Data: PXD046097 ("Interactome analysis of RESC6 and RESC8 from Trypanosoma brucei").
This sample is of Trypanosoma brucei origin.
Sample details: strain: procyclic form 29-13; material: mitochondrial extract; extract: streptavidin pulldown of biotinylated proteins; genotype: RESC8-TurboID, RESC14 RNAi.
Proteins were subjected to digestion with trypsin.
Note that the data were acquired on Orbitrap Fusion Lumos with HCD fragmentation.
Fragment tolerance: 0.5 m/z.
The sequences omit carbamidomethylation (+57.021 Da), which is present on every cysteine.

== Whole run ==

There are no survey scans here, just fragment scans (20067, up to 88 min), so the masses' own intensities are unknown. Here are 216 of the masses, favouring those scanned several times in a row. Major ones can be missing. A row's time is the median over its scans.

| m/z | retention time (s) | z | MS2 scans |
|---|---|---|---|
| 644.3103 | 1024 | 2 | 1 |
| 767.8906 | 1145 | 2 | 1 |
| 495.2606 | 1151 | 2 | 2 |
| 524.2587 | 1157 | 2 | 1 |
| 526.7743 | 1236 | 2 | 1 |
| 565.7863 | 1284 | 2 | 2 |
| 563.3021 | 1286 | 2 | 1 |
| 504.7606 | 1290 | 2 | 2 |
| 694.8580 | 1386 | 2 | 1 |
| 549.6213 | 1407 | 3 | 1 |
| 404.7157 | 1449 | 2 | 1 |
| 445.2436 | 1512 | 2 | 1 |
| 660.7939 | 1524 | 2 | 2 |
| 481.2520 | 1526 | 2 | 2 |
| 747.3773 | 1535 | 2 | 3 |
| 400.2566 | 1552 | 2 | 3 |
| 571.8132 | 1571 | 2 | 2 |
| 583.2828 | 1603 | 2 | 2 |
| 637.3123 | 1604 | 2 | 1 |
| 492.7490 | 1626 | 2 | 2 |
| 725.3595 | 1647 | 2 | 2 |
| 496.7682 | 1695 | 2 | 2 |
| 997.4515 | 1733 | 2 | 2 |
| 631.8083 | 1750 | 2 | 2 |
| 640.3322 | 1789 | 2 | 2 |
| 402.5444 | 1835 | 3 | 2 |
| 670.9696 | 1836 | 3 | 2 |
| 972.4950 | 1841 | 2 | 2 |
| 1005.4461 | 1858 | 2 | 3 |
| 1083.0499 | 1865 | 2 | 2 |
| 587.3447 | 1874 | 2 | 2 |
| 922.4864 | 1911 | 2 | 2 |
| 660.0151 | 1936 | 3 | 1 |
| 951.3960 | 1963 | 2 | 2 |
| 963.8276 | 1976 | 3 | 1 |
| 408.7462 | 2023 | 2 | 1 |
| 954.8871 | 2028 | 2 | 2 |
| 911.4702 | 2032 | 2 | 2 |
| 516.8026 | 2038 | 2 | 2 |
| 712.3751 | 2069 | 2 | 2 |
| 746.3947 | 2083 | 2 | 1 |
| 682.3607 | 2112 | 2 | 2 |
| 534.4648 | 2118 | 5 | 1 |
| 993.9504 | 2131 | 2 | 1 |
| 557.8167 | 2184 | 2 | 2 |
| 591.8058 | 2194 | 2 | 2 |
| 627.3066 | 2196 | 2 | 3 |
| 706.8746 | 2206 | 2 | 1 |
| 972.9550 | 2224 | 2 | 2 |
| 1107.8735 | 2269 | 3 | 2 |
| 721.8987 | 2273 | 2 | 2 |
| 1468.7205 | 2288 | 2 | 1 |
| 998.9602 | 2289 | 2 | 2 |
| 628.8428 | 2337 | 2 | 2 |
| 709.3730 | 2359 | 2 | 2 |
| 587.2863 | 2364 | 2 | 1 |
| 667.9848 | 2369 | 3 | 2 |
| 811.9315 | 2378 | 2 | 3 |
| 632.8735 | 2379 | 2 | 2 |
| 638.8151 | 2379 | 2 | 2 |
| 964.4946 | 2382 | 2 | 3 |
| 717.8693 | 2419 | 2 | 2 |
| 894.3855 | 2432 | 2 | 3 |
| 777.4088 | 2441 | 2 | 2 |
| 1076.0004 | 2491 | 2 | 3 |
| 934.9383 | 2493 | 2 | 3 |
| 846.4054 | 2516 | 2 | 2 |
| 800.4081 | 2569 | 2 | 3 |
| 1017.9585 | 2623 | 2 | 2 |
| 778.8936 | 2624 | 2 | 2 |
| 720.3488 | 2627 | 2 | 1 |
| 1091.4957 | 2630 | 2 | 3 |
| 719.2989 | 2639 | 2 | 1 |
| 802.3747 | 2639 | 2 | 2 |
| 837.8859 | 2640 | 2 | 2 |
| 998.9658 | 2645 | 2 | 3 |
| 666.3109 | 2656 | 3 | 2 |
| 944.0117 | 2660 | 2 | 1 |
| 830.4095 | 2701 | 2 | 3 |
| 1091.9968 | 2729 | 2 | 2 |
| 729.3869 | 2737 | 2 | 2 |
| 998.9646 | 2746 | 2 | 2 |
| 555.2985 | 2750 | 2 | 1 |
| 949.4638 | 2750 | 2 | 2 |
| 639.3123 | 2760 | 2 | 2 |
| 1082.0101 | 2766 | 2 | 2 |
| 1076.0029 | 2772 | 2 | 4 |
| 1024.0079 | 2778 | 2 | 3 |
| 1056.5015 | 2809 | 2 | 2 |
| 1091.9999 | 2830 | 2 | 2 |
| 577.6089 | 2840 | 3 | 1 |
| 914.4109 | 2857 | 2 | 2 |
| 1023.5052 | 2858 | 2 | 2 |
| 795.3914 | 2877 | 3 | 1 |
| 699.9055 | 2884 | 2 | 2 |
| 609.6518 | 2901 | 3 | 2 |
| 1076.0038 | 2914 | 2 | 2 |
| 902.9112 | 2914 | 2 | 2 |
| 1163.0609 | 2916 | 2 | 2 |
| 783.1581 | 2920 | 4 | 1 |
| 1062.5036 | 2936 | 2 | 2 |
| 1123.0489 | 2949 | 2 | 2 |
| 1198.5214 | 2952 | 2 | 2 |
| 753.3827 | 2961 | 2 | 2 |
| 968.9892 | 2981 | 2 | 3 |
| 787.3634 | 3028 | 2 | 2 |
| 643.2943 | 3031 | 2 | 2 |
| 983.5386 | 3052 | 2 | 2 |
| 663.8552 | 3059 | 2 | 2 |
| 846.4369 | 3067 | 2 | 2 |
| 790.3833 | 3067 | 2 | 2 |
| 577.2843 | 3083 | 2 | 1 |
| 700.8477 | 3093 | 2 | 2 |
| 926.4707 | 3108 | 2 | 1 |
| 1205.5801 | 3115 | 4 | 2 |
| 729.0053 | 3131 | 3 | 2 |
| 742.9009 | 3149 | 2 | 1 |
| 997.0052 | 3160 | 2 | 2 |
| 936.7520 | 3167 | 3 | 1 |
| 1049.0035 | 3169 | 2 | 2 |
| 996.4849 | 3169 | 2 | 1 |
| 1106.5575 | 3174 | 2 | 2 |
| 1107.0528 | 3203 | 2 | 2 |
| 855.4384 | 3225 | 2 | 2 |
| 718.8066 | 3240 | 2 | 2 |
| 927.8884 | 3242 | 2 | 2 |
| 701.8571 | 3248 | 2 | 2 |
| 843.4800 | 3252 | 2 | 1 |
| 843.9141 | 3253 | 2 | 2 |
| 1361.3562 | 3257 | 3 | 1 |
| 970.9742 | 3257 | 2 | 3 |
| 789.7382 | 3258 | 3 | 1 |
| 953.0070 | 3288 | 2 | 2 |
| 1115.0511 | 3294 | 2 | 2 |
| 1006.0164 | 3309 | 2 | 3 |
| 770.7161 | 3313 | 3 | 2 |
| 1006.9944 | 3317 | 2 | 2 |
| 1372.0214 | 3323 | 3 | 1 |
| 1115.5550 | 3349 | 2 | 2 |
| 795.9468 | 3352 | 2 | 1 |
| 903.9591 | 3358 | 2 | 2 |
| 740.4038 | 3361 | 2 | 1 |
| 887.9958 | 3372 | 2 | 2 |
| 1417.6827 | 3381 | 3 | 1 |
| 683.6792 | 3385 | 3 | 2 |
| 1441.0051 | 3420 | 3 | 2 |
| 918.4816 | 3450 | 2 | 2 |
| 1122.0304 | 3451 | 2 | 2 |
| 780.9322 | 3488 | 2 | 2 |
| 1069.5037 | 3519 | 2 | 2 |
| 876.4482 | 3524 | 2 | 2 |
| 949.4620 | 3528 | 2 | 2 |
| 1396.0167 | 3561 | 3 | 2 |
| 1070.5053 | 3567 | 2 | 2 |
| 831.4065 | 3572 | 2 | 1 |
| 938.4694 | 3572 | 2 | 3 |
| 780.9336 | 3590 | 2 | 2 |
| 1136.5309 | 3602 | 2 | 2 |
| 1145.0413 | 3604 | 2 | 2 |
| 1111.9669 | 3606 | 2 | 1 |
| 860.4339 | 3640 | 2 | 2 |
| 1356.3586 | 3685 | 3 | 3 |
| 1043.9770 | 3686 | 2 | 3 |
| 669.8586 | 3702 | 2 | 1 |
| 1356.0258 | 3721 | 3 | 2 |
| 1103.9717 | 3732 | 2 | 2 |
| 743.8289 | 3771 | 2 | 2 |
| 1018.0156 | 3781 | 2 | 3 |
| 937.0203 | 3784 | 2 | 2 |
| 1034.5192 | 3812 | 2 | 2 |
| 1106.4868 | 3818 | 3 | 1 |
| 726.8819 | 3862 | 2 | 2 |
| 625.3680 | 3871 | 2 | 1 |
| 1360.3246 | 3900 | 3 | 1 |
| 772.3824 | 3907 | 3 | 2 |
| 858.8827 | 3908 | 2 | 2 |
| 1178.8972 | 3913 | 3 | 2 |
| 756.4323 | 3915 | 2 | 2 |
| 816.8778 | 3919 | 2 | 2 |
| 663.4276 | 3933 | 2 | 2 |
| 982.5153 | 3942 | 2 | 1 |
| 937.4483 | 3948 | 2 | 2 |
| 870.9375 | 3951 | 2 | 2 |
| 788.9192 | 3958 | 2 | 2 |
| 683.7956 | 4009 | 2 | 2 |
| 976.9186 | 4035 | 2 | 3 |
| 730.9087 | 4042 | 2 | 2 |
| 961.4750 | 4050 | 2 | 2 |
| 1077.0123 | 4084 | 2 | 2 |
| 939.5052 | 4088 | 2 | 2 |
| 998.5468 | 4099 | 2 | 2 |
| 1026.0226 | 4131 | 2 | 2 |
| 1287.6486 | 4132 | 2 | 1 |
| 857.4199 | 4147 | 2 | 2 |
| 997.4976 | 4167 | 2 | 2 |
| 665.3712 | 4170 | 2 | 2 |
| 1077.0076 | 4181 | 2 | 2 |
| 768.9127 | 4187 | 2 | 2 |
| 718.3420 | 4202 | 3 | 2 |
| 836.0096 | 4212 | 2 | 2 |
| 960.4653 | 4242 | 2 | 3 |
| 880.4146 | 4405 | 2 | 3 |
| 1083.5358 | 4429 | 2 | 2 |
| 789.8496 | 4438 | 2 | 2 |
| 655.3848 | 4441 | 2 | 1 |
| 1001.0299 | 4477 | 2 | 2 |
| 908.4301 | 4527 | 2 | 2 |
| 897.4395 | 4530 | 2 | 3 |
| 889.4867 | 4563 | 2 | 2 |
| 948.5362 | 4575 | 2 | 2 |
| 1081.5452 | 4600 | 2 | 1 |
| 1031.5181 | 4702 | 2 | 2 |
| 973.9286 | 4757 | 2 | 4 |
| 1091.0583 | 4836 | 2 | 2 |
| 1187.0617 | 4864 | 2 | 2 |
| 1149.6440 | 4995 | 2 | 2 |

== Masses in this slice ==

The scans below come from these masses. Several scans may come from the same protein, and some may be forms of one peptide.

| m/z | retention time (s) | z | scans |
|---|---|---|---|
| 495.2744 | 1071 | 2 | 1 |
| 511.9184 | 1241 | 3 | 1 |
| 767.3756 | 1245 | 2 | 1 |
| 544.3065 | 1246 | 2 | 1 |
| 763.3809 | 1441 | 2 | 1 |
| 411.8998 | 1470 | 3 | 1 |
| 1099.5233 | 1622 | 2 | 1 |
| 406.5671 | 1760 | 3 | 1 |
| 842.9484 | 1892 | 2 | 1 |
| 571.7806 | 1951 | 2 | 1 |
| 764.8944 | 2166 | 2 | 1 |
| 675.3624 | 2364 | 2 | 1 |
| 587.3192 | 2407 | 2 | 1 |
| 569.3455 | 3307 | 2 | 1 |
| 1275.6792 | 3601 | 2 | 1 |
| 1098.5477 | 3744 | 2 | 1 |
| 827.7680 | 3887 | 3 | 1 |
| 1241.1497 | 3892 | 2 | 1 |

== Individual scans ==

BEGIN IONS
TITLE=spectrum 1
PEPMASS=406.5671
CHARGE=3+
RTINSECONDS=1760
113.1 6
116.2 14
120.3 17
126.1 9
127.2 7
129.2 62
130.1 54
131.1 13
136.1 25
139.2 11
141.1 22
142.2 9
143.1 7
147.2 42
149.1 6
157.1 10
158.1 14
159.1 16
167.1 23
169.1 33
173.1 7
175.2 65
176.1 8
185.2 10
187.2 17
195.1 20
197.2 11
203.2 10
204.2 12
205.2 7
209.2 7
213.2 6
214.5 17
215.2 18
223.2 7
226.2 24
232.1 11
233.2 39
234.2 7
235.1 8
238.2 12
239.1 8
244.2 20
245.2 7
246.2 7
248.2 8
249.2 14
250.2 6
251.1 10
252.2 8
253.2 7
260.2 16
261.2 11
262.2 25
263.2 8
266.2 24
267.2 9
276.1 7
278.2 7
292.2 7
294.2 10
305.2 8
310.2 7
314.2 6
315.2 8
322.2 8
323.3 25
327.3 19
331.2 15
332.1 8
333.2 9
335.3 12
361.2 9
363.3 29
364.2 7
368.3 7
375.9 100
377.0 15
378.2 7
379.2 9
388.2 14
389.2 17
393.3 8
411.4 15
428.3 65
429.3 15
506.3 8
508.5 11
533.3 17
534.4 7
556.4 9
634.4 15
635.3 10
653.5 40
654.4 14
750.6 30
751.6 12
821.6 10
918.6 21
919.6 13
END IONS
Proposed peptide: MAPPAPPKPVGR (confident, 99%)
Explained peaks: 175.2 = y1; 232.1 = y2; 331.2 = y3; 428.3 = y4; 556.4 = y5; 653.5 = y6; 327.3 = y6^2+; 750.6 = y7; 375.9 = y7^2+; 821.6 = y8; 918.6 = y9; 508.5 = y10^2+; 203.2 = b2; 157.1 = y1-18; 314.2 = y3-17; 411.4 = y8^2+ or y4-17; 429.3 = y4 isotope; 654.4 = y6 isotope; 751.6 = y7 isotope; 919.6 = y9 isotope

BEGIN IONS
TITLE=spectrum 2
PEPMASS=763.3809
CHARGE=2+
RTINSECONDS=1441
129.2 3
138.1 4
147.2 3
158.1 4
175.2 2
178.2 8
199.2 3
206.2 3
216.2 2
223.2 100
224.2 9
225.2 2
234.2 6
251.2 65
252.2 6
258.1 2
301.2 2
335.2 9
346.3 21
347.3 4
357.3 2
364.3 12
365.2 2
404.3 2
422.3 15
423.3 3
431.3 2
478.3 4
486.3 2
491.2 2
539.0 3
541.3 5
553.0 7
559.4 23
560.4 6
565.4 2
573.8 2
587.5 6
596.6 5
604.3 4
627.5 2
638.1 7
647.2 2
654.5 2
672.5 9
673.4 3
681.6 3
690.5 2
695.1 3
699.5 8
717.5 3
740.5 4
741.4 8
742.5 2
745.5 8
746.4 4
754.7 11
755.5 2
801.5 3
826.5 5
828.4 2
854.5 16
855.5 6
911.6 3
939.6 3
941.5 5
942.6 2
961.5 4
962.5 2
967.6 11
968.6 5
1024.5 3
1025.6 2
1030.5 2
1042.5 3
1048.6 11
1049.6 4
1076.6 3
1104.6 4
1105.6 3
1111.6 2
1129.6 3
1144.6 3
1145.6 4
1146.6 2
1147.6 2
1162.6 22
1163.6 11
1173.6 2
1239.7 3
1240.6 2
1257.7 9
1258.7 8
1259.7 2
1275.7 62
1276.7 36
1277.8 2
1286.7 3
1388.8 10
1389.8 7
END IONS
Proposed peptide: HIINSCEIHSTSK (confident, 99%)
Explained peaks: 147.2 = y1; 234.2 = y2; 335.2 = y3; 422.3 = y4; 559.4 = y5; 672.5 = y6; 801.5 = y7; 961.5 = y8; 1048.6 = y9; 1162.6 = y10; 1275.7 = y11; 1388.8 = y12; 251.2 = b2; 364.3 = b3; 478.3 = b4; 565.4 = b5; 854.5 = b7; 967.6 = b8; 1104.6 = b9; 129.2 = y1-18; 216.2 = y2-18; 404.3 = y4-18; 541.3 = y5-18; 654.5 = y6-18; 1030.5 = y9-18; 1144.6 = y10-18; 1145.6 = y10-17; 1257.7 = y11-18; 346.3 = b3-18; 1173.6 = b10-18; 223.2 = a2; 826.5 = a7; 939.6 = a8; 1076.6 = a9; 754.7 = p-18^2+; 365.2 = b3 isotope; 423.3 = y4 isotope; 560.4 = y5 isotope; 673.4 = y6 isotope; 855.5 = b7 isotope; 962.5 = y8 isotope; 968.6 = b8 isotope; 1049.6 = y9 isotope; 1105.6 = b9 isotope; 1146.6 = y10-17 isotope; 1163.6 = y10 isotope; 1276.7 = y11 isotope; 1389.8 = y12 isotope

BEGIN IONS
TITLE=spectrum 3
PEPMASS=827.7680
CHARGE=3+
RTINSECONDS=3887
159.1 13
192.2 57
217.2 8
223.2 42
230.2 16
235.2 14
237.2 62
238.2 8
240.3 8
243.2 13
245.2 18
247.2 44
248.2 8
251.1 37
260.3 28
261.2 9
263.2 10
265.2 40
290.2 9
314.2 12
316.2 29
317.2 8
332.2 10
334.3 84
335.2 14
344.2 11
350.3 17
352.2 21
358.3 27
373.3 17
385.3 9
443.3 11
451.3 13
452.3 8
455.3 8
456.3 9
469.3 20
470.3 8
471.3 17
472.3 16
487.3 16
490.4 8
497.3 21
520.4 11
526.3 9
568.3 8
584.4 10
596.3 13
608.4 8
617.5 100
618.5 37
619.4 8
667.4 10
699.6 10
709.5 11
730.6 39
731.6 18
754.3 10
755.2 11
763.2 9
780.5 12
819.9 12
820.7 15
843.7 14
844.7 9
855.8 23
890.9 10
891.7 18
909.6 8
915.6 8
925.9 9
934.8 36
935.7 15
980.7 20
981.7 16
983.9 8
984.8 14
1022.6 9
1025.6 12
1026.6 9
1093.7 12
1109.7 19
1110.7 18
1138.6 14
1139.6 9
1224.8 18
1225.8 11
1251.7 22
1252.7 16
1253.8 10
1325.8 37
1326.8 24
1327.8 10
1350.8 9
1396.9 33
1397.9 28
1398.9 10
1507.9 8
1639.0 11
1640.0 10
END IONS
Proposed peptide: YTSYVSAANQATDEHILPFLLK (confident, 99%)
Explained peaks: 260.3 = y2; 373.3 = y3; 520.4 = y4; 617.5 = y5; 730.6 = y6; 843.7 = y7; 980.7 = y8; 490.4 = y8^2+; 1109.7 = y9; 1224.8 = y10; 1325.8 = y11; 1396.9 = y12; 763.2 = y13^2+; 1639.0 = y14; 855.8 = y15^2+; 934.8 = y17^2+; 265.2 = b2; 352.2 = b3; 1507.9 = y13-17; 247.2 = b2-18; 334.3 = b3-18; 497.3 = b4-18; 596.3 = b5-18; 1138.6 = b11-18; 237.2 = a2; 487.3 = a4; 819.9 = b15^2+ or y14^2+; 618.5 = y5 isotope; 731.6 = y6 isotope; 844.7 = y7 isotope; 1139.6 = b11-18 isotope; 1225.8 = y10 isotope; 1326.8 = y11 isotope; 1397.9 = y12 isotope; 1640.0 = y14 isotope

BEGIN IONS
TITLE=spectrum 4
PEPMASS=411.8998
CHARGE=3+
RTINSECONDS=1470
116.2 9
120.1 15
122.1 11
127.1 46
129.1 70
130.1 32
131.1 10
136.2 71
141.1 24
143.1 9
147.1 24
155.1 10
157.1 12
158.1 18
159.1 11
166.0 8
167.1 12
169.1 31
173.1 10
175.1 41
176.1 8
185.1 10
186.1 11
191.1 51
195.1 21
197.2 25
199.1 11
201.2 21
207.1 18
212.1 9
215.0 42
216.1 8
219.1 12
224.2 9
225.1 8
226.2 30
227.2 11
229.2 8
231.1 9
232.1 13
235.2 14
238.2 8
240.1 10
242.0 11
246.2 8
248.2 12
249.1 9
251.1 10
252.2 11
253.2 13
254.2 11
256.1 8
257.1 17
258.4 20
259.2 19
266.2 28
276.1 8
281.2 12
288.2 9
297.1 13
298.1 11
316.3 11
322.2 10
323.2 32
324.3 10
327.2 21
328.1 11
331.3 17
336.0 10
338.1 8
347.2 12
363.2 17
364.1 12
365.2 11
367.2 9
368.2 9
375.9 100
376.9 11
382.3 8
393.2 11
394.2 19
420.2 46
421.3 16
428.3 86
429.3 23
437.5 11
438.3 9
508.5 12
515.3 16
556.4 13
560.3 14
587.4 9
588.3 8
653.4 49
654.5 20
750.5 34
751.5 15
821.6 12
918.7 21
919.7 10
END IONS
Against scan 1, this peptide measures about 16.00 Da heavier. Recurring here: scan 1's y5, y6, y6^2+, y7, y7^2+, y8, y9 and y10^2+. Moved by the same mass: scan 1's b2 to 219.1.
Proposed peptide: M(ox)APPAPPKPVGR (confident, 99%)
Explained peaks: 175.1 = y1; 232.1 = y2; 331.3 = y3; 428.3 = y4; 215.0 = y4^2+; 556.4 = y5; 653.4 = y6; 327.2 = y6^2+; 750.5 = y7; 375.9 = y7^2+; 821.6 = y8; 918.7 = y9; 508.5 = y10^2+; 219.1 = b2; 316.3 = b3; 157.1 = y1-18; 158.1 = y1-17; 120.1 = a1; 191.1 = a2; 288.2 = a3; 429.3 = y4 isotope; 654.5 = y6 isotope; 751.5 = y7 isotope; 919.7 = y9 isotope

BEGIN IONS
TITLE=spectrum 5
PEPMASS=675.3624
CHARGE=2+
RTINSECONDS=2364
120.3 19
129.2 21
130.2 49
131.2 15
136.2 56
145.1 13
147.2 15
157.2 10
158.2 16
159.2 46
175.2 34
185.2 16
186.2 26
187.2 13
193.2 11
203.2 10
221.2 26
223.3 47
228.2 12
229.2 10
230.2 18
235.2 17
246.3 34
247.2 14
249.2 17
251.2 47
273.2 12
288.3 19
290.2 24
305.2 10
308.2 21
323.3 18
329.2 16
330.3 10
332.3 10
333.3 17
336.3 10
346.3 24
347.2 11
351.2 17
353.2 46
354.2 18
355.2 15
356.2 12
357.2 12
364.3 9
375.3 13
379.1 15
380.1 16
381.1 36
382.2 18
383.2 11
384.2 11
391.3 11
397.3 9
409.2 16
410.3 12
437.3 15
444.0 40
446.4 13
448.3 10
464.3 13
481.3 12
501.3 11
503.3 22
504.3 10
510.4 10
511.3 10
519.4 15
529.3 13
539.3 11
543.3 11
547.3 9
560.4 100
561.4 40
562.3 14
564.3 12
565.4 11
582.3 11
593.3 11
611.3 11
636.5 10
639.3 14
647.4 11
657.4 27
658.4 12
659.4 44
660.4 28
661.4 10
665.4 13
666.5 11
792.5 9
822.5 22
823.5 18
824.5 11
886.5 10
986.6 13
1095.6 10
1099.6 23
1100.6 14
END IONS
Proposed peptide: HLIGHSLQMWK (confident, 99%)
Explained peaks: 147.2 = y1; 333.3 = y2; 464.3 = y3; 353.2 = y5^2+; 792.5 = y6; 986.6 = y8; 1099.6 = y9; 251.2 = b2; 364.3 = b3; 886.5 = b8; 444.0 = b8^2+; 346.3 = b3-18; 223.3 = a2; 336.3 = a3; 159.2 = imm. W; 1100.6 = y9 isotope

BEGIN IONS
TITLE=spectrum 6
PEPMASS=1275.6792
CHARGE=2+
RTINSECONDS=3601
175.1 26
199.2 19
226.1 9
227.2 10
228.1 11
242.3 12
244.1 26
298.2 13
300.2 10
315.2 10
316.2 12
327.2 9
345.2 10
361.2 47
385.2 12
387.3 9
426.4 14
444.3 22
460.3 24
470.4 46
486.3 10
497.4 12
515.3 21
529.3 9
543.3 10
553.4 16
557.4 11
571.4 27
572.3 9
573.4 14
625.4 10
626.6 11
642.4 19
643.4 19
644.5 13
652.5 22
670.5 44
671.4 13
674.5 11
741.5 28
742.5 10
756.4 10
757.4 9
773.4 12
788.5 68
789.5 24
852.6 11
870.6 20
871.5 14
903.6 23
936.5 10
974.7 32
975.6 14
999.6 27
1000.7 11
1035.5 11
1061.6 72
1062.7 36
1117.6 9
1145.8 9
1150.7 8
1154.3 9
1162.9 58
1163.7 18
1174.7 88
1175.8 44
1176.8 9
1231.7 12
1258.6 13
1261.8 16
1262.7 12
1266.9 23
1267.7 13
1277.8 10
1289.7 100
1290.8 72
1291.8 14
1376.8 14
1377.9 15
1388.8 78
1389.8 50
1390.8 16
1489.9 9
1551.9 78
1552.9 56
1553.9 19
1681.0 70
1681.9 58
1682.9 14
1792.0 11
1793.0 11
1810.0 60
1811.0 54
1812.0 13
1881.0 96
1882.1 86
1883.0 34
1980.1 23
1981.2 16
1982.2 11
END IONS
Proposed peptide: LLKDTVAEEYVDLSADNTLVSVR (confident, 99%)
Explained peaks: 175.1 = y1; 361.2 = y3; 460.3 = y4; 573.4 = y5; 674.5 = y6; 788.5 = y7; 903.6 = y8; 974.7 = y9; 1061.6 = y10; 1174.7 = y11; 1289.7 = y12; 1388.8 = y13; 1551.9 = y14; 1681.0 = y15; 1810.0 = y16; 1881.0 = y17; 1980.1 = y18; 1162.9 = y21^2+; 227.2 = b2; 470.4 = b4; 571.4 = b5; 670.5 = b6; 741.5 = b7; 870.6 = b8; 999.6 = b9; 1261.8 = b11; 1376.8 = b12; 1489.9 = b13; 1792.0 = y16-18; 553.4 = b5-18; 652.5 = b6-18; 852.6 = b8-18; 199.2 = a2; 642.4 = a6; 1266.9 = p-18^2+; 572.3 = b5 isotope; 671.4 = b6 isotope; 742.5 = b7 isotope; 789.5 = y7 isotope; 871.5 = b8 isotope; 975.6 = y9 isotope; 1000.7 = b9 isotope; 1062.7 = y10 isotope; 1175.8 = y11 isotope; 1262.7 = b11 isotope; 1290.8 = y12 isotope; 1377.9 = b12 isotope; 1389.8 = y13 isotope; 1552.9 = y14 isotope; 1681.9 = y15 isotope; 1811.0 = y16 isotope; 1882.1 = y17 isotope; 1981.2 = y18 isotope

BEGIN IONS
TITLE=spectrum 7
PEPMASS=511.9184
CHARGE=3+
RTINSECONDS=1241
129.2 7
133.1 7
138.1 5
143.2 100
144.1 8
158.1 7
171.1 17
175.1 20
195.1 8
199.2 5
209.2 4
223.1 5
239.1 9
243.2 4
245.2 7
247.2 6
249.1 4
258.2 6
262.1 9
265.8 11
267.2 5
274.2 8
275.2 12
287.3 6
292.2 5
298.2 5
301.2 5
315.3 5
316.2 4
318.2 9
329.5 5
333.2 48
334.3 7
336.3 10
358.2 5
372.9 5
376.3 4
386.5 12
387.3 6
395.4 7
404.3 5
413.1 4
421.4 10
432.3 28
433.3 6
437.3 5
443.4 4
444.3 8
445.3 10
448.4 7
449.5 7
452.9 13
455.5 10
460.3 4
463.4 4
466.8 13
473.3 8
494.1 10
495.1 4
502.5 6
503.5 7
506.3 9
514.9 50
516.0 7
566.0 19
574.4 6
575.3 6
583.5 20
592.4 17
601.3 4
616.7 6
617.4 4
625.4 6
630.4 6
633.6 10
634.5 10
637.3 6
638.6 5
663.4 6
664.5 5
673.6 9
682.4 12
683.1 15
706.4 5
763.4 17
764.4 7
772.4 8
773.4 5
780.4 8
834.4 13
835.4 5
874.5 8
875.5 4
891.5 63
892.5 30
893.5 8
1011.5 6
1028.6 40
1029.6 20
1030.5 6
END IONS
Proposed peptide: GLPTHHGAGNCVASR (confident, 99%)
Explained peaks: 175.1 = y1; 262.1 = y2; 333.2 = y3; 432.3 = y4; 592.4 = y5; 706.4 = y6; 763.4 = y7; 834.4 = y8; 891.5 = y9; 1028.6 = y10; 514.9 = y10^2+; 583.5 = y11^2+; 455.5 = y13^3+; 171.1 = b2; 386.5 = b8^2+; 601.3 = b12^2+; 143.2 = a2; 682.4 = y13^2+ or b7-18; 433.3 = y4 isotope; 764.4 = y7 isotope; 835.4 = y8 isotope; 892.5 = y9 isotope; 1029.6 = y10 isotope

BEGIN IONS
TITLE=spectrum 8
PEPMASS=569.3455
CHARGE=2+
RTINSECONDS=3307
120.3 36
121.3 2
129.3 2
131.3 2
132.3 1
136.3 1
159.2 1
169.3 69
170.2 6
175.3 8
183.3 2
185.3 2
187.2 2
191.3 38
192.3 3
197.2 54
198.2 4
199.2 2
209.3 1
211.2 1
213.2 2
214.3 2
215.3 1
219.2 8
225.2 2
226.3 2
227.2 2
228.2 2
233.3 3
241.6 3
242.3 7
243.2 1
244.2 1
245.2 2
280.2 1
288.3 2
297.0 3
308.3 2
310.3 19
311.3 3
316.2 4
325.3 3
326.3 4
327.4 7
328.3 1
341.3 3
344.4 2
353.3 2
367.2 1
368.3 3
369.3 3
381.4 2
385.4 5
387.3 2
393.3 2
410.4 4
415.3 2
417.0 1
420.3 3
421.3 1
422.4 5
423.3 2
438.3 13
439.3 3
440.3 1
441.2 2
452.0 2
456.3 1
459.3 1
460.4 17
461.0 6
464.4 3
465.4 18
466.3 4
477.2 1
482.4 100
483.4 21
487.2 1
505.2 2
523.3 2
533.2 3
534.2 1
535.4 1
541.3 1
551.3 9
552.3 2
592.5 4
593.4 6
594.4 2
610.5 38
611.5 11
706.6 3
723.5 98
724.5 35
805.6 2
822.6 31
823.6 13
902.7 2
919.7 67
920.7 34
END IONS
Proposed peptide: AFPVLQPPLR (confident, 99%)
Explained peaks: 175.3 = y1; 385.4 = y3; 482.4 = y4; 610.5 = y5; 723.5 = y6; 822.6 = y7; 919.7 = y8; 460.4 = y8^2+; 219.2 = b2; 316.2 = b3; 415.3 = b4; 368.3 = y3-17; 464.4 = y4-18; 465.4 = y4-17; 592.5 = y5-18; 593.4 = y5-17; 706.6 = y6-17; 191.3 = a2; 120.3 = imm. F; 466.3 = y4-17 isotope; 483.4 = y4 isotope; 594.4 = y5-17 isotope; 611.5 = y5 isotope; 724.5 = y6 isotope; 823.6 = y7 isotope; 920.7 = y8 isotope

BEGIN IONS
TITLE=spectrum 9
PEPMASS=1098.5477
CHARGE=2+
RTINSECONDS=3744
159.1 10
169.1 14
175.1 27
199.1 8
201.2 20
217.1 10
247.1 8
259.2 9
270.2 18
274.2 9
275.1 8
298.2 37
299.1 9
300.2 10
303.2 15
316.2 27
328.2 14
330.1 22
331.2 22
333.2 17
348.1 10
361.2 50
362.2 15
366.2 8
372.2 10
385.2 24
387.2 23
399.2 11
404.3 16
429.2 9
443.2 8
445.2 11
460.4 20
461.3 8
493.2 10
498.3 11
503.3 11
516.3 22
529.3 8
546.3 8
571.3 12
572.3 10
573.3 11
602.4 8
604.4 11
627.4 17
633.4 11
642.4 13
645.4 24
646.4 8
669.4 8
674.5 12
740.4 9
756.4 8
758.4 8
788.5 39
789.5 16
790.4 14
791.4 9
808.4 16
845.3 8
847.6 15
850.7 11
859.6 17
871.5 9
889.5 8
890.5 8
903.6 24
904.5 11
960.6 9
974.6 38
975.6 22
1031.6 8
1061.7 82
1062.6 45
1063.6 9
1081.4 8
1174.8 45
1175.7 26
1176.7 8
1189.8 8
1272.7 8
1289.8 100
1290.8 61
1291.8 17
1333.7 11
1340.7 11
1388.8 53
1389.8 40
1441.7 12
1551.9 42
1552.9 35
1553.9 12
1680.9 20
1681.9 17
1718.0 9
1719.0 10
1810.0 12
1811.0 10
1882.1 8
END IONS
Against scan 6, the neutral mass is about 354.26 Da lighter. Shared peaks include scan 6's y9, y10, y11, y12, y13, y14, y15 and y16. Shifted by that mass: that scan's b5 to 217.1 (b2 here), b6 to 316.2 (b3 here), b7 to 387.2 (b4 here), b8 to 516.3 (b5 here), b9 to 645.4 (b6 here).
Proposed peptide: DTVAEEYVDLSADNTLVSVR (confident, 99%)
Explained peaks: 175.1 = y1; 274.2 = y2; 361.2 = y3; 460.4 = y4; 573.3 = y5; 674.5 = y6; 788.5 = y7; 903.6 = y8; 974.6 = y9; 1061.7 = y10; 1174.8 = y11; 1289.8 = y12; 1388.8 = y13; 1551.9 = y14; 1680.9 = y15; 1810.0 = y16; 217.1 = b2; 316.2 = b3; 387.2 = b4; 516.3 = b5; 645.4 = b6; 808.4 = b7; 443.2 = y4-17; 1272.7 = y12-17; 199.1 = b2-18; 298.2 = b3-18; 498.3 = b5-18; 627.4 = b6-18; 889.5 = b8-18; 890.5 = b8-17; 362.2 = y3 isotope; 461.3 = y4 isotope; 646.4 = b6 isotope; 789.5 = y7 isotope; 904.5 = y8 isotope; 975.6 = y9 isotope; 1062.6 = y10 isotope; 1175.7 = y11 isotope; 1290.8 = y12 isotope; 1389.8 = y13 isotope; 1552.9 = y14 isotope; 1681.9 = y15 isotope; 1811.0 = y16 isotope

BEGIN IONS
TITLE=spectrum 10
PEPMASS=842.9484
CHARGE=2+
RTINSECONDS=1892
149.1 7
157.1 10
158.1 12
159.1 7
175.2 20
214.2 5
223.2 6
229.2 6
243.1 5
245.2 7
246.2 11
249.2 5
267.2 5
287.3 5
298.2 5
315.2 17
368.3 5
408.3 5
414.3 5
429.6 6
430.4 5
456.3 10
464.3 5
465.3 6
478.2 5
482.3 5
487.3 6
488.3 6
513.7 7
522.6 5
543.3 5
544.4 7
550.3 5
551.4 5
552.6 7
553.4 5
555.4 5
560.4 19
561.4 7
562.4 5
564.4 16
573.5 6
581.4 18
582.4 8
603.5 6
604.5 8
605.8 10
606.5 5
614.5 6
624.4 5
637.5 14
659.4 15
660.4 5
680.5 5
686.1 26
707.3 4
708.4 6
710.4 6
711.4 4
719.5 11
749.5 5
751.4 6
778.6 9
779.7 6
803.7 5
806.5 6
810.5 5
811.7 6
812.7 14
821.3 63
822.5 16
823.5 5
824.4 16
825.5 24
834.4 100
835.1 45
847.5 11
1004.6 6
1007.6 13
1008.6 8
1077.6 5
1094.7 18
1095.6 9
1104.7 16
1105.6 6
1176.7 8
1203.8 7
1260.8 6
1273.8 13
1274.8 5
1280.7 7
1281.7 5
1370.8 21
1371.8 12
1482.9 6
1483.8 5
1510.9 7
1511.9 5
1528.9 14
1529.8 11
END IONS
Proposed peptide: RGTPPPIQQEVGYSR (confident, 99%)
Explained peaks: 175.2 = y1; 482.3 = y4; 581.4 = y5; 710.4 = y6; 1176.7 = y10; 1273.8 = y11; 637.5 = y11^2+; 1370.8 = y12; 686.1 = y12^2+; 1528.9 = y14; 214.2 = b2; 315.2 = b3; 606.5 = b6; 719.5 = b7; 847.5 = b8; 1104.7 = b10; 1203.8 = b11; 1260.8 = b12; 157.1 = y1-18; 245.2 = y2-17; 408.3 = y3-17; 464.3 = y4-18; 465.3 = y4-17; 564.4 = y5-17; 298.2 = b3-17; 287.3 = a3; 1482.9 = a14; 834.4 = p-18^2+; 582.4 = y5 isotope; 1105.6 = b10 isotope; 1274.8 = y11 isotope; 1371.8 = y12 isotope; 1529.8 = y14 isotope

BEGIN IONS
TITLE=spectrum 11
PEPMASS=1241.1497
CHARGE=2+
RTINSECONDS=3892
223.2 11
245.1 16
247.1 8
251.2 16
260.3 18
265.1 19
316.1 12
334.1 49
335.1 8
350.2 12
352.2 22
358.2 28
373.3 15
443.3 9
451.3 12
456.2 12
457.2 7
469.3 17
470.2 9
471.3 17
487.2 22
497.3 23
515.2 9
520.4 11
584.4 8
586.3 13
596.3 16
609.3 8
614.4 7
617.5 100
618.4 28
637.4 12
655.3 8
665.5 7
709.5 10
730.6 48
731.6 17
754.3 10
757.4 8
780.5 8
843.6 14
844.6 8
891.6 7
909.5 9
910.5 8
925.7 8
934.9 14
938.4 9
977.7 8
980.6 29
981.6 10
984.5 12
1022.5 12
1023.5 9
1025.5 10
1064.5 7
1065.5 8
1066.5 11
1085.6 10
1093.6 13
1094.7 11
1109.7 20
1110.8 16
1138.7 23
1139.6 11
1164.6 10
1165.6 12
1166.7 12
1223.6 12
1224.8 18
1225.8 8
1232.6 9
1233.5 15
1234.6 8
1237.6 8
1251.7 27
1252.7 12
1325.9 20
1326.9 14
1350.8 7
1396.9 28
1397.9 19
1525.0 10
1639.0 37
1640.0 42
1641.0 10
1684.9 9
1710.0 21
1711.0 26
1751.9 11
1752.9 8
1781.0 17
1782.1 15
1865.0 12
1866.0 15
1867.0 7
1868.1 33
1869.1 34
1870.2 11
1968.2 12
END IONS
The same neutral mass as scan 3, in a different charge state and at about the same time. Recurring here: scan 3's y7, y8, y9, y10, y11, y12, y14 and y17^2+.
Proposed peptide: YTSYVSAANQATDEHILPFLLK (confident, 99%)
Explained peaks: 260.3 = y2; 373.3 = y3; 520.4 = y4; 617.5 = y5; 730.6 = y6; 843.6 = y7; 980.6 = y8; 1109.7 = y9; 1224.8 = y10; 1325.9 = y11; 1396.9 = y12; 1525.0 = y13; 1639.0 = y14; 1710.0 = y15; 1781.0 = y16; 1868.1 = y17; 934.9 = y17^2+; 265.1 = b2; 352.2 = b3; 515.2 = b4; 614.4 = b5; 1085.6 = b10; 1751.9 = b16; 1865.0 = b17; 925.7 = y17-18^2+; 247.1 = b2-18; 334.1 = b3-18; 497.3 = b4-18; 596.3 = b5-18; 754.3 = b7-18; 1138.7 = b11-18; 487.2 = a4; 586.3 = a5; 618.4 = y5 isotope; 731.6 = y6 isotope; 844.6 = y7 isotope; 981.6 = y8 isotope; 1110.8 = y9 isotope; 1225.8 = y10 isotope; 1326.9 = y11 isotope; 1397.9 = y12 isotope; 1640.0 = y14 isotope; 1711.0 = y15 isotope; 1752.9 = b16 isotope; 1782.1 = y16 isotope; 1866.0 = b17 isotope; 1869.1 = y17 isotope

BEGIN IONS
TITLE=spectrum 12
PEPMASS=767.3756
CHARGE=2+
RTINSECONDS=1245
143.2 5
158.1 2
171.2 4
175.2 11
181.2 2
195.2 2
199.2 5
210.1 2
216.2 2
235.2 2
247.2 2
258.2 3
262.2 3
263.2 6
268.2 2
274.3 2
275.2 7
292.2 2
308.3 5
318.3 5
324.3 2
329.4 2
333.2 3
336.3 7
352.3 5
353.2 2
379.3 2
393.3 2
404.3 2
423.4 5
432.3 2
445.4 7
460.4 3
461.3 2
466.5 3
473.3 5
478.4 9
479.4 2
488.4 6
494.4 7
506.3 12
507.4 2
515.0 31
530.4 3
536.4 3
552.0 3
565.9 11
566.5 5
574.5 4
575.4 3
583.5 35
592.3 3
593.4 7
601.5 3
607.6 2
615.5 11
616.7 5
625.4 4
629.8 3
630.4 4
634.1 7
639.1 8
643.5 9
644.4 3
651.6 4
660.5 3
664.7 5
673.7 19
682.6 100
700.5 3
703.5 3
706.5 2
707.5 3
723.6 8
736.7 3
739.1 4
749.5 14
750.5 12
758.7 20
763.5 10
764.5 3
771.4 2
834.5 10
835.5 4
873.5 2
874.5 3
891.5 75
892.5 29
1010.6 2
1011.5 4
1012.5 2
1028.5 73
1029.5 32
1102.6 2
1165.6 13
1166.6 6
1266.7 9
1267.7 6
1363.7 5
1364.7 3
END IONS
Same neutral mass as scan 7, in a different charge state and at about the same time. The peaks in common include that scan's y5, y6, y7, y8, y9, y10, y10^2+ and y11^2+.
Proposed peptide: GLPTHHGAGNCVASR (confident, 99%)
Explained peaks: 175.2 = y1; 262.2 = y2; 333.2 = y3; 432.3 = y4; 592.3 = y5; 706.5 = y6; 763.5 = y7; 834.5 = y8; 891.5 = y9; 1028.5 = y10; 515.0 = y10^2+; 1165.6 = y11; 583.5 = y11^2+; 1266.7 = y12; 1363.7 = y13; 682.6 = y13^2+; 171.2 = b2; 268.2 = b3; 506.3 = b5; 643.5 = b6; 700.5 = b7; 1102.6 = b11; 873.5 = y9-18; 874.5 = y9-17; 1010.6 = y10-18; 1011.5 = y10-17; 673.7 = y13-18^2+; 488.4 = b5-18; 625.4 = b6-18; 143.2 = a2; 478.4 = a5; 615.5 = a6; 758.7 = p-18^2+; 507.4 = b5 isotope; 644.4 = b6 isotope; 764.5 = y7 isotope; 835.5 = y8 isotope; 892.5 = y9 isotope; 1012.5 = y10-17 isotope; 1029.5 = y10 isotope; 1166.6 = y11 isotope; 1267.7 = y12 isotope; 1364.7 = y13 isotope

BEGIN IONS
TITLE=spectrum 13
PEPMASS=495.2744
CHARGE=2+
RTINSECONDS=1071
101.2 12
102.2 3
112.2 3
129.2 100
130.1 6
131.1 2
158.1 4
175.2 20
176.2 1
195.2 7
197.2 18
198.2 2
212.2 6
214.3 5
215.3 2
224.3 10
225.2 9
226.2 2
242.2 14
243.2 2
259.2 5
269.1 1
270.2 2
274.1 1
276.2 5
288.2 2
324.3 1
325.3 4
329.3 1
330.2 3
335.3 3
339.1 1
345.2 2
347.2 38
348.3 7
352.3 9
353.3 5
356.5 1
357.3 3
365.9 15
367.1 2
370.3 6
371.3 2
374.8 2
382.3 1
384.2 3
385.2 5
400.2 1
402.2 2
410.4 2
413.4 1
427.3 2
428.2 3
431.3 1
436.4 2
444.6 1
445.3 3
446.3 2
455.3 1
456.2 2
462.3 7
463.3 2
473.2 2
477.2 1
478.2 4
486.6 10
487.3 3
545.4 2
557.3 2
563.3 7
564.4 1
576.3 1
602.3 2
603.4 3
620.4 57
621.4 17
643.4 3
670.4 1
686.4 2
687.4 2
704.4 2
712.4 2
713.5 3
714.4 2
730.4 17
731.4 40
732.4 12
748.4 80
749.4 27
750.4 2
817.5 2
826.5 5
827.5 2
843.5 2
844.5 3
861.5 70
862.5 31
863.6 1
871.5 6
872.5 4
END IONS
Proposed peptide: KLQGTDATR (confident, 99%)
Explained peaks: 175.2 = y1; 276.2 = y2; 347.2 = y3; 462.3 = y4; 563.3 = y5; 620.4 = y6; 748.4 = y7; 861.5 = y8; 242.2 = b2; 370.3 = b3; 427.3 = b4; 643.4 = b6; 158.1 = y1-17; 259.2 = y2-17; 330.2 = y3-17; 445.3 = y4-17; 602.3 = y6-18; 603.4 = y6-17; 730.4 = y7-18; 731.4 = y7-17; 365.9 = y7-18^2+; 843.5 = y8-18; 844.5 = y8-17; 224.3 = b2-18; 352.3 = b3-18; 101.2 = a1; 214.3 = a2; 486.6 = p-18^2+; 371.3 = b3 isotope; 463.3 = y4 isotope; 564.4 = y5 isotope; 621.4 = y6 isotope; 732.4 = y7-17 isotope; 749.4 = y7 isotope; 862.5 = y8 isotope

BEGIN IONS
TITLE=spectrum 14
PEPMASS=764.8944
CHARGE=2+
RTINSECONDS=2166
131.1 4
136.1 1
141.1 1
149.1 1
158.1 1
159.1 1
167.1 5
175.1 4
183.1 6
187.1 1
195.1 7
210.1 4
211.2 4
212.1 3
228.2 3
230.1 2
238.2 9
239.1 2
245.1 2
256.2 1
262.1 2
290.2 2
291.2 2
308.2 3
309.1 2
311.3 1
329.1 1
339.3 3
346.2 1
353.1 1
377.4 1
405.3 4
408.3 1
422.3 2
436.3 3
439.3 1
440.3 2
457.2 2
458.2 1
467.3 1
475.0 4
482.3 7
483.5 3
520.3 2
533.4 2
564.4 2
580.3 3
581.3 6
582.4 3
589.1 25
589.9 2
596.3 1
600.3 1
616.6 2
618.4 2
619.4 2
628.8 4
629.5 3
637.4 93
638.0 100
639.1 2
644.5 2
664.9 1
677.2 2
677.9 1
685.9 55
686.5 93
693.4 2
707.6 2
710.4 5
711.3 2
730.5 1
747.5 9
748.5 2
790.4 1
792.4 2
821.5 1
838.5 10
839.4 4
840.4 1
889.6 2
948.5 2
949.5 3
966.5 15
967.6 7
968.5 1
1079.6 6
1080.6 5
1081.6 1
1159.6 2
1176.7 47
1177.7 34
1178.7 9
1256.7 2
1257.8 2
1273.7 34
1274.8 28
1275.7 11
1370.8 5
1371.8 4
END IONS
Against scan 10, this peptide measures about 156.11 Da lighter. The peaks in common include that scan's y4, y5, y6, y10, y11, y11^2+, y12 and y12^2+.
Proposed peptide: GTPPPIQQEVGYSR (confident, 99%)
Explained peaks: 175.1 = y1; 262.1 = y2; 482.3 = y4; 581.3 = y5; 710.4 = y6; 838.5 = y7; 966.5 = y8; 1079.6 = y9; 1176.7 = y10; 589.1 = y10^2+; 1273.7 = y11; 637.4 = y11^2+; 1370.8 = y12; 685.9 = y12^2+; 245.1 = y2-17; 693.4 = y6-17; 949.5 = y8-17; 1256.7 = y11-17; 238.2 = b3-18; 131.1 = a2; 228.2 = a3; 582.4 = y5 isotope; 711.3 = y6 isotope; 839.4 = y7 isotope; 967.6 = y8 isotope; 1080.6 = y9 isotope; 1177.7 = y10 isotope; 1257.8 = y11-17 isotope; 1274.8 = y11 isotope; 1371.8 = y12 isotope

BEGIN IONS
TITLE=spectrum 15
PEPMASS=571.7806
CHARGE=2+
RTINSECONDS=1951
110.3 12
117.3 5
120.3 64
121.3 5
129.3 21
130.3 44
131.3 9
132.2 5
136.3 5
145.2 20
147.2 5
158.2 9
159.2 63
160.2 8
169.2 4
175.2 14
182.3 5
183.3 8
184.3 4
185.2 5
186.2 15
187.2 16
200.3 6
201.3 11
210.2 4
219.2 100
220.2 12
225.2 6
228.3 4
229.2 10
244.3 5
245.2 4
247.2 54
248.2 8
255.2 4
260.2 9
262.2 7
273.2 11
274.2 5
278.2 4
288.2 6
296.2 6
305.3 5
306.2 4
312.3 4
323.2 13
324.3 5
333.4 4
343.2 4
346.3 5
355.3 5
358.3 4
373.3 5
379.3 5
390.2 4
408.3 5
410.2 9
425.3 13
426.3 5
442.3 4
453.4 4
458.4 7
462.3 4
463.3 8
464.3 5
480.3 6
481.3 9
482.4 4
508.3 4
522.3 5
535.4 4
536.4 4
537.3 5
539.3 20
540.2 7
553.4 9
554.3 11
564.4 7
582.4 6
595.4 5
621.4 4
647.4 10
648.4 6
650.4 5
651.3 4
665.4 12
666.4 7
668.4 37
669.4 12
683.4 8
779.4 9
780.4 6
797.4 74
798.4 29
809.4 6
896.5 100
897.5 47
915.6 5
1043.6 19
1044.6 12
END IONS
Proposed peptide: VFVEENYSR (confident, 99%)
Explained peaks: 175.2 = y1; 262.2 = y2; 425.3 = y3; 539.3 = y4; 668.4 = y5; 797.4 = y6; 896.5 = y7; 1043.6 = y8; 247.2 = b2; 346.3 = b3; 158.2 = y1-17; 244.3 = y2-18; 408.3 = y3-17; 650.4 = y5-18; 779.4 = y6-18; 229.2 = b2-18; 219.2 = a2; 120.3 = imm. F; 136.3 = imm. Y; 426.3 = y3 isotope; 540.2 = y4 isotope; 669.4 = y5 isotope; 798.4 = y6 isotope; 897.5 = y7 isotope; 1044.6 = y8 isotope

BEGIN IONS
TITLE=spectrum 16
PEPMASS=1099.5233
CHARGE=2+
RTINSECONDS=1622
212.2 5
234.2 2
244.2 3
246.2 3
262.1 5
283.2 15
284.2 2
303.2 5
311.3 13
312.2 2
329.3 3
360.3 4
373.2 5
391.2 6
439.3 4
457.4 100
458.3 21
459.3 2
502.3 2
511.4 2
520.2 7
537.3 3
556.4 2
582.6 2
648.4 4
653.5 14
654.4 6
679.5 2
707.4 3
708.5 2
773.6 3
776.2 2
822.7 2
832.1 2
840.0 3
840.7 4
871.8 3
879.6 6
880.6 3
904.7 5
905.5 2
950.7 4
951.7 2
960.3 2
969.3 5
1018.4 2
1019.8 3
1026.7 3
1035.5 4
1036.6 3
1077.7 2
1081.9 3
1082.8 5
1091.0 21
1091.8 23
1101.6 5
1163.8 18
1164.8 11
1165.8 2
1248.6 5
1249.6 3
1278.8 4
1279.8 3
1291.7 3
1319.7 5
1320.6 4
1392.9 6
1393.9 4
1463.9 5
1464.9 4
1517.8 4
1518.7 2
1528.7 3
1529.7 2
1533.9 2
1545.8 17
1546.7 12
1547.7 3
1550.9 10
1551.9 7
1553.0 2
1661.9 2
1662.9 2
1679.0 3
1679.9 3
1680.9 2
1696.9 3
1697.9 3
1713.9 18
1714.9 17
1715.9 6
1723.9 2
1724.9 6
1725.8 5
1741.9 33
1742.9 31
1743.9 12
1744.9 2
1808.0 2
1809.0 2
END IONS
Proposed peptide: CTEEQSANDGRAPEPVPGGVK (probable, 90%)
Explained peaks: 246.2 = y2; 303.2 = y3; 360.3 = y4; 457.4 = y5; 653.5 = y7; 879.6 = y9; 950.7 = y10; 1163.8 = y12; 582.6 = y12^2+; 1278.8 = y13; 1392.9 = y14; 1463.9 = y15; 1550.9 = y16; 776.2 = y16^2+; 1679.0 = y17; 904.7 = y18^2+; 969.3 = y19^2+; 1019.8 = y20^2+; 262.1 = b2; 391.2 = b3; 520.2 = b4; 648.4 = b5; 1035.5 = b9; 1248.6 = b11; 1319.7 = b12; 1545.8 = b14; 1741.9 = b16; 439.3 = y5-18; 244.2 = b2-18; 373.2 = b3-18; 502.3 = b4-18; 1018.4 = b9-17; 1528.7 = b14-17; 1723.9 = b16-18; 1724.9 = b16-17; 234.2 = a2; 707.4 = a6; 1291.7 = a12; 1517.8 = a14; 1713.9 = a16; 458.3 = y5 isotope; 654.4 = y7 isotope; 880.6 = y9 isotope; 951.7 = y10 isotope; 1036.6 = b9 isotope; 1164.8 = y12 isotope; 1249.6 = b11 isotope; 1279.8 = y13 isotope; 1320.6 = b12 isotope; 1393.9 = y14 isotope; 1464.9 = y15 isotope; 1529.7 = b14-17 isotope; 1546.7 = b14 isotope; 1551.9 = y16 isotope; 1679.9 = y17 isotope; 1725.8 = b16-17 isotope; 1742.9 = b16 isotope

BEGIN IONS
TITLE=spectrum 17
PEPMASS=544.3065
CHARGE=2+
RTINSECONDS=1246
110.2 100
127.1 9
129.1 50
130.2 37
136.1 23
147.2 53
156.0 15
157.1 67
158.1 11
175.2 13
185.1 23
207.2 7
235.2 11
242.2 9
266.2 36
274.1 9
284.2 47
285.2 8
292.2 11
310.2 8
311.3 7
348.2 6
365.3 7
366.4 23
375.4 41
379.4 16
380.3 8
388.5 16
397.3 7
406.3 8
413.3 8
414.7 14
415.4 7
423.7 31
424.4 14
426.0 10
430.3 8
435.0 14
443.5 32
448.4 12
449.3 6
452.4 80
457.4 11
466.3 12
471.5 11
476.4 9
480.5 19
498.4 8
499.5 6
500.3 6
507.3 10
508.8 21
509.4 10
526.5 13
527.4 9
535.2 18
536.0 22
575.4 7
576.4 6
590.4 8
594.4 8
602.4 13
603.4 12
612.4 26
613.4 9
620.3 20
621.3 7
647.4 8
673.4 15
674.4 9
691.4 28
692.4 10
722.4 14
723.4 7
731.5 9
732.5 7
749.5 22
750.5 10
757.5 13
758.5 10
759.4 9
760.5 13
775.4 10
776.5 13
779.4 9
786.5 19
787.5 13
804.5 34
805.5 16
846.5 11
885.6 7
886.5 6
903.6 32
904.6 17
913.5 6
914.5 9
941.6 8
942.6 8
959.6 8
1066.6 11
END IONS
Proposed peptide: ALGPHNTIHK (confident, 99%)
Explained peaks: 147.2 = y1; 284.2 = y2; 397.3 = y3; 498.4 = y4; 612.4 = y5; 749.5 = y6; 375.4 = y6^2+; 846.5 = y7; 423.7 = y7^2+; 903.6 = y8; 452.4 = y8^2+; 185.1 = b2; 242.2 = b3; 476.4 = b5; 590.4 = b6; 691.4 = b7; 804.5 = b8; 941.6 = b9; 129.1 = y1-18; 266.2 = y2-18; 594.4 = y5-18; 731.5 = y6-18; 885.6 = y8-18; 673.4 = b7-18; 786.5 = b8-18; 157.1 = a2; 913.5 = a9; 535.2 = p-18^2+; 110.2 = imm. H; 613.4 = y5 isotope; 692.4 = b7 isotope; 750.5 = y6 isotope; 805.5 = b8 isotope; 904.6 = y8 isotope

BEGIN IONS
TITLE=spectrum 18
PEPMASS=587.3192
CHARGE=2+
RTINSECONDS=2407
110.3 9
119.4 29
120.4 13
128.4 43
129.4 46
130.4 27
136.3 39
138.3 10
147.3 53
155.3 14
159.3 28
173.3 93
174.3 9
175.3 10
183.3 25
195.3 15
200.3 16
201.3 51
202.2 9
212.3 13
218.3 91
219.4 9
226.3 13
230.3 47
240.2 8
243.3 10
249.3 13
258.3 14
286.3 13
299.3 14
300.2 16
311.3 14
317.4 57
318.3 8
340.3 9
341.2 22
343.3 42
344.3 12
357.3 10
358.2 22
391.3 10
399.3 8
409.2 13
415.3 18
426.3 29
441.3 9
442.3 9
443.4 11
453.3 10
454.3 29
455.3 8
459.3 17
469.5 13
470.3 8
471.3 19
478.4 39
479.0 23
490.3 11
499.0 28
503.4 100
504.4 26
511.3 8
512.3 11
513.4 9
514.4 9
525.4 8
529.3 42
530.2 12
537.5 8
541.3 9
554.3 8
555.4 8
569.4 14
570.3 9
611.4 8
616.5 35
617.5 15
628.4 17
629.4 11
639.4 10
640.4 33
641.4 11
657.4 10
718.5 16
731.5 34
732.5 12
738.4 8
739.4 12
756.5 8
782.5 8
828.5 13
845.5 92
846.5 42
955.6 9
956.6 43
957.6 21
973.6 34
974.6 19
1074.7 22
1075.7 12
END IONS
Proposed peptide: VTQNDIWVAK (confident, 99%)
Explained peaks: 147.3 = y1; 218.3 = y2; 317.4 = y3; 503.4 = y4; 616.5 = y5; 731.5 = y6; 845.5 = y7; 973.6 = y8; 1074.7 = y9; 201.3 = b2; 443.4 = b4; 956.6 = b8; 299.3 = y3-18; 828.5 = y7-17; 955.6 = y8-18; 183.3 = b2-18; 311.3 = b3-18; 426.3 = b4-17; 541.3 = b5-17; 173.3 = a2; 415.3 = a4; 159.3 = imm. W; 504.4 = y4 isotope; 617.5 = y5 isotope; 732.5 = y6 isotope; 846.5 = y7 isotope; 957.6 = b8 isotope; 974.6 = y8 isotope; 1075.7 = y9 isotope

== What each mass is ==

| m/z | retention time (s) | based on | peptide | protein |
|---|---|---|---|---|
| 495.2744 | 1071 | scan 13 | KLQGTDATR | Uncharacterized protein (Q388Z1) |
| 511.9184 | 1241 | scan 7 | GLPTHHGAGNCVASR | Uncharacterized protein (Q388Z1) |
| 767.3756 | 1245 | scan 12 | GLPTHHGAGNCVASR | Uncharacterized protein (Q388Z1) |
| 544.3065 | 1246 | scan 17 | ALGPHNTIHK | Uncharacterized protein (Q388Z1) |
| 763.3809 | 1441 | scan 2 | HIINSCEIHSTSK | Uncharacterized protein (Q388Z1) |
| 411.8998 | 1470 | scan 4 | M(ox)APPAPPKPVGR | Uncharacterized protein (Q388Z1) |
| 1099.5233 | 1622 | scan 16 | CTEEQSANDGRAPEPVPGGVK | Uncharacterized protein (Q388Z1) |
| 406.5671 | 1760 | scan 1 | MAPPAPPKPVGR | Uncharacterized protein (Q388Z1) |
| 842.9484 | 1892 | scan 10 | RGTPPPIQQEVGYSR | Uncharacterized protein (Q388Z1) |
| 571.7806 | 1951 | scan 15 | VFVEENYSR | Uncharacterized protein (Q388Z1) |
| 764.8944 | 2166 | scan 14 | GTPPPIQQEVGYSR | Uncharacterized protein (Q388Z1) |
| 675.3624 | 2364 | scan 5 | HLIGHSLQMWK | Uncharacterized protein (Q388Z1) |
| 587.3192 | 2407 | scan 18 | VTQNDIWVAK | Uncharacterized protein (Q388Z1) |
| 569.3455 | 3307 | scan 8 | AFPVLQPPLR | Uncharacterized protein (Q388Z1) |
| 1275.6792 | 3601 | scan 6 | LLKDTVAEEYVDLSADNTLVSVR | Uncharacterized protein (Q388Z1) |
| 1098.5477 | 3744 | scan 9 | DTVAEEYVDLSADNTLVSVR | Uncharacterized protein (Q388Z1) |
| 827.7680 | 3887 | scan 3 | YTSYVSAANQATDEHILPFLLK | Uncharacterized protein (Q388Z1) |
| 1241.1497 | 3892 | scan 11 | YTSYVSAANQATDEHILPFLLK | Uncharacterized protein (Q388Z1) |

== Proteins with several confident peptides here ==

- Scans 1, 2, 3, 4, 5, 6, 7, 8, 9, 10, 11, 12, 13, 14, 15, 16, 17 and 18: 15 peptides of Uncharacterized protein (Tb10.389.1160, Q388Z1). These scans cover residues 198-218, 275-297, 304-318, 390-401, 405-419, 476-485, 537-555, 618-626, 760-772, 785-795, 803-824 and 833-842 of its 850 residues.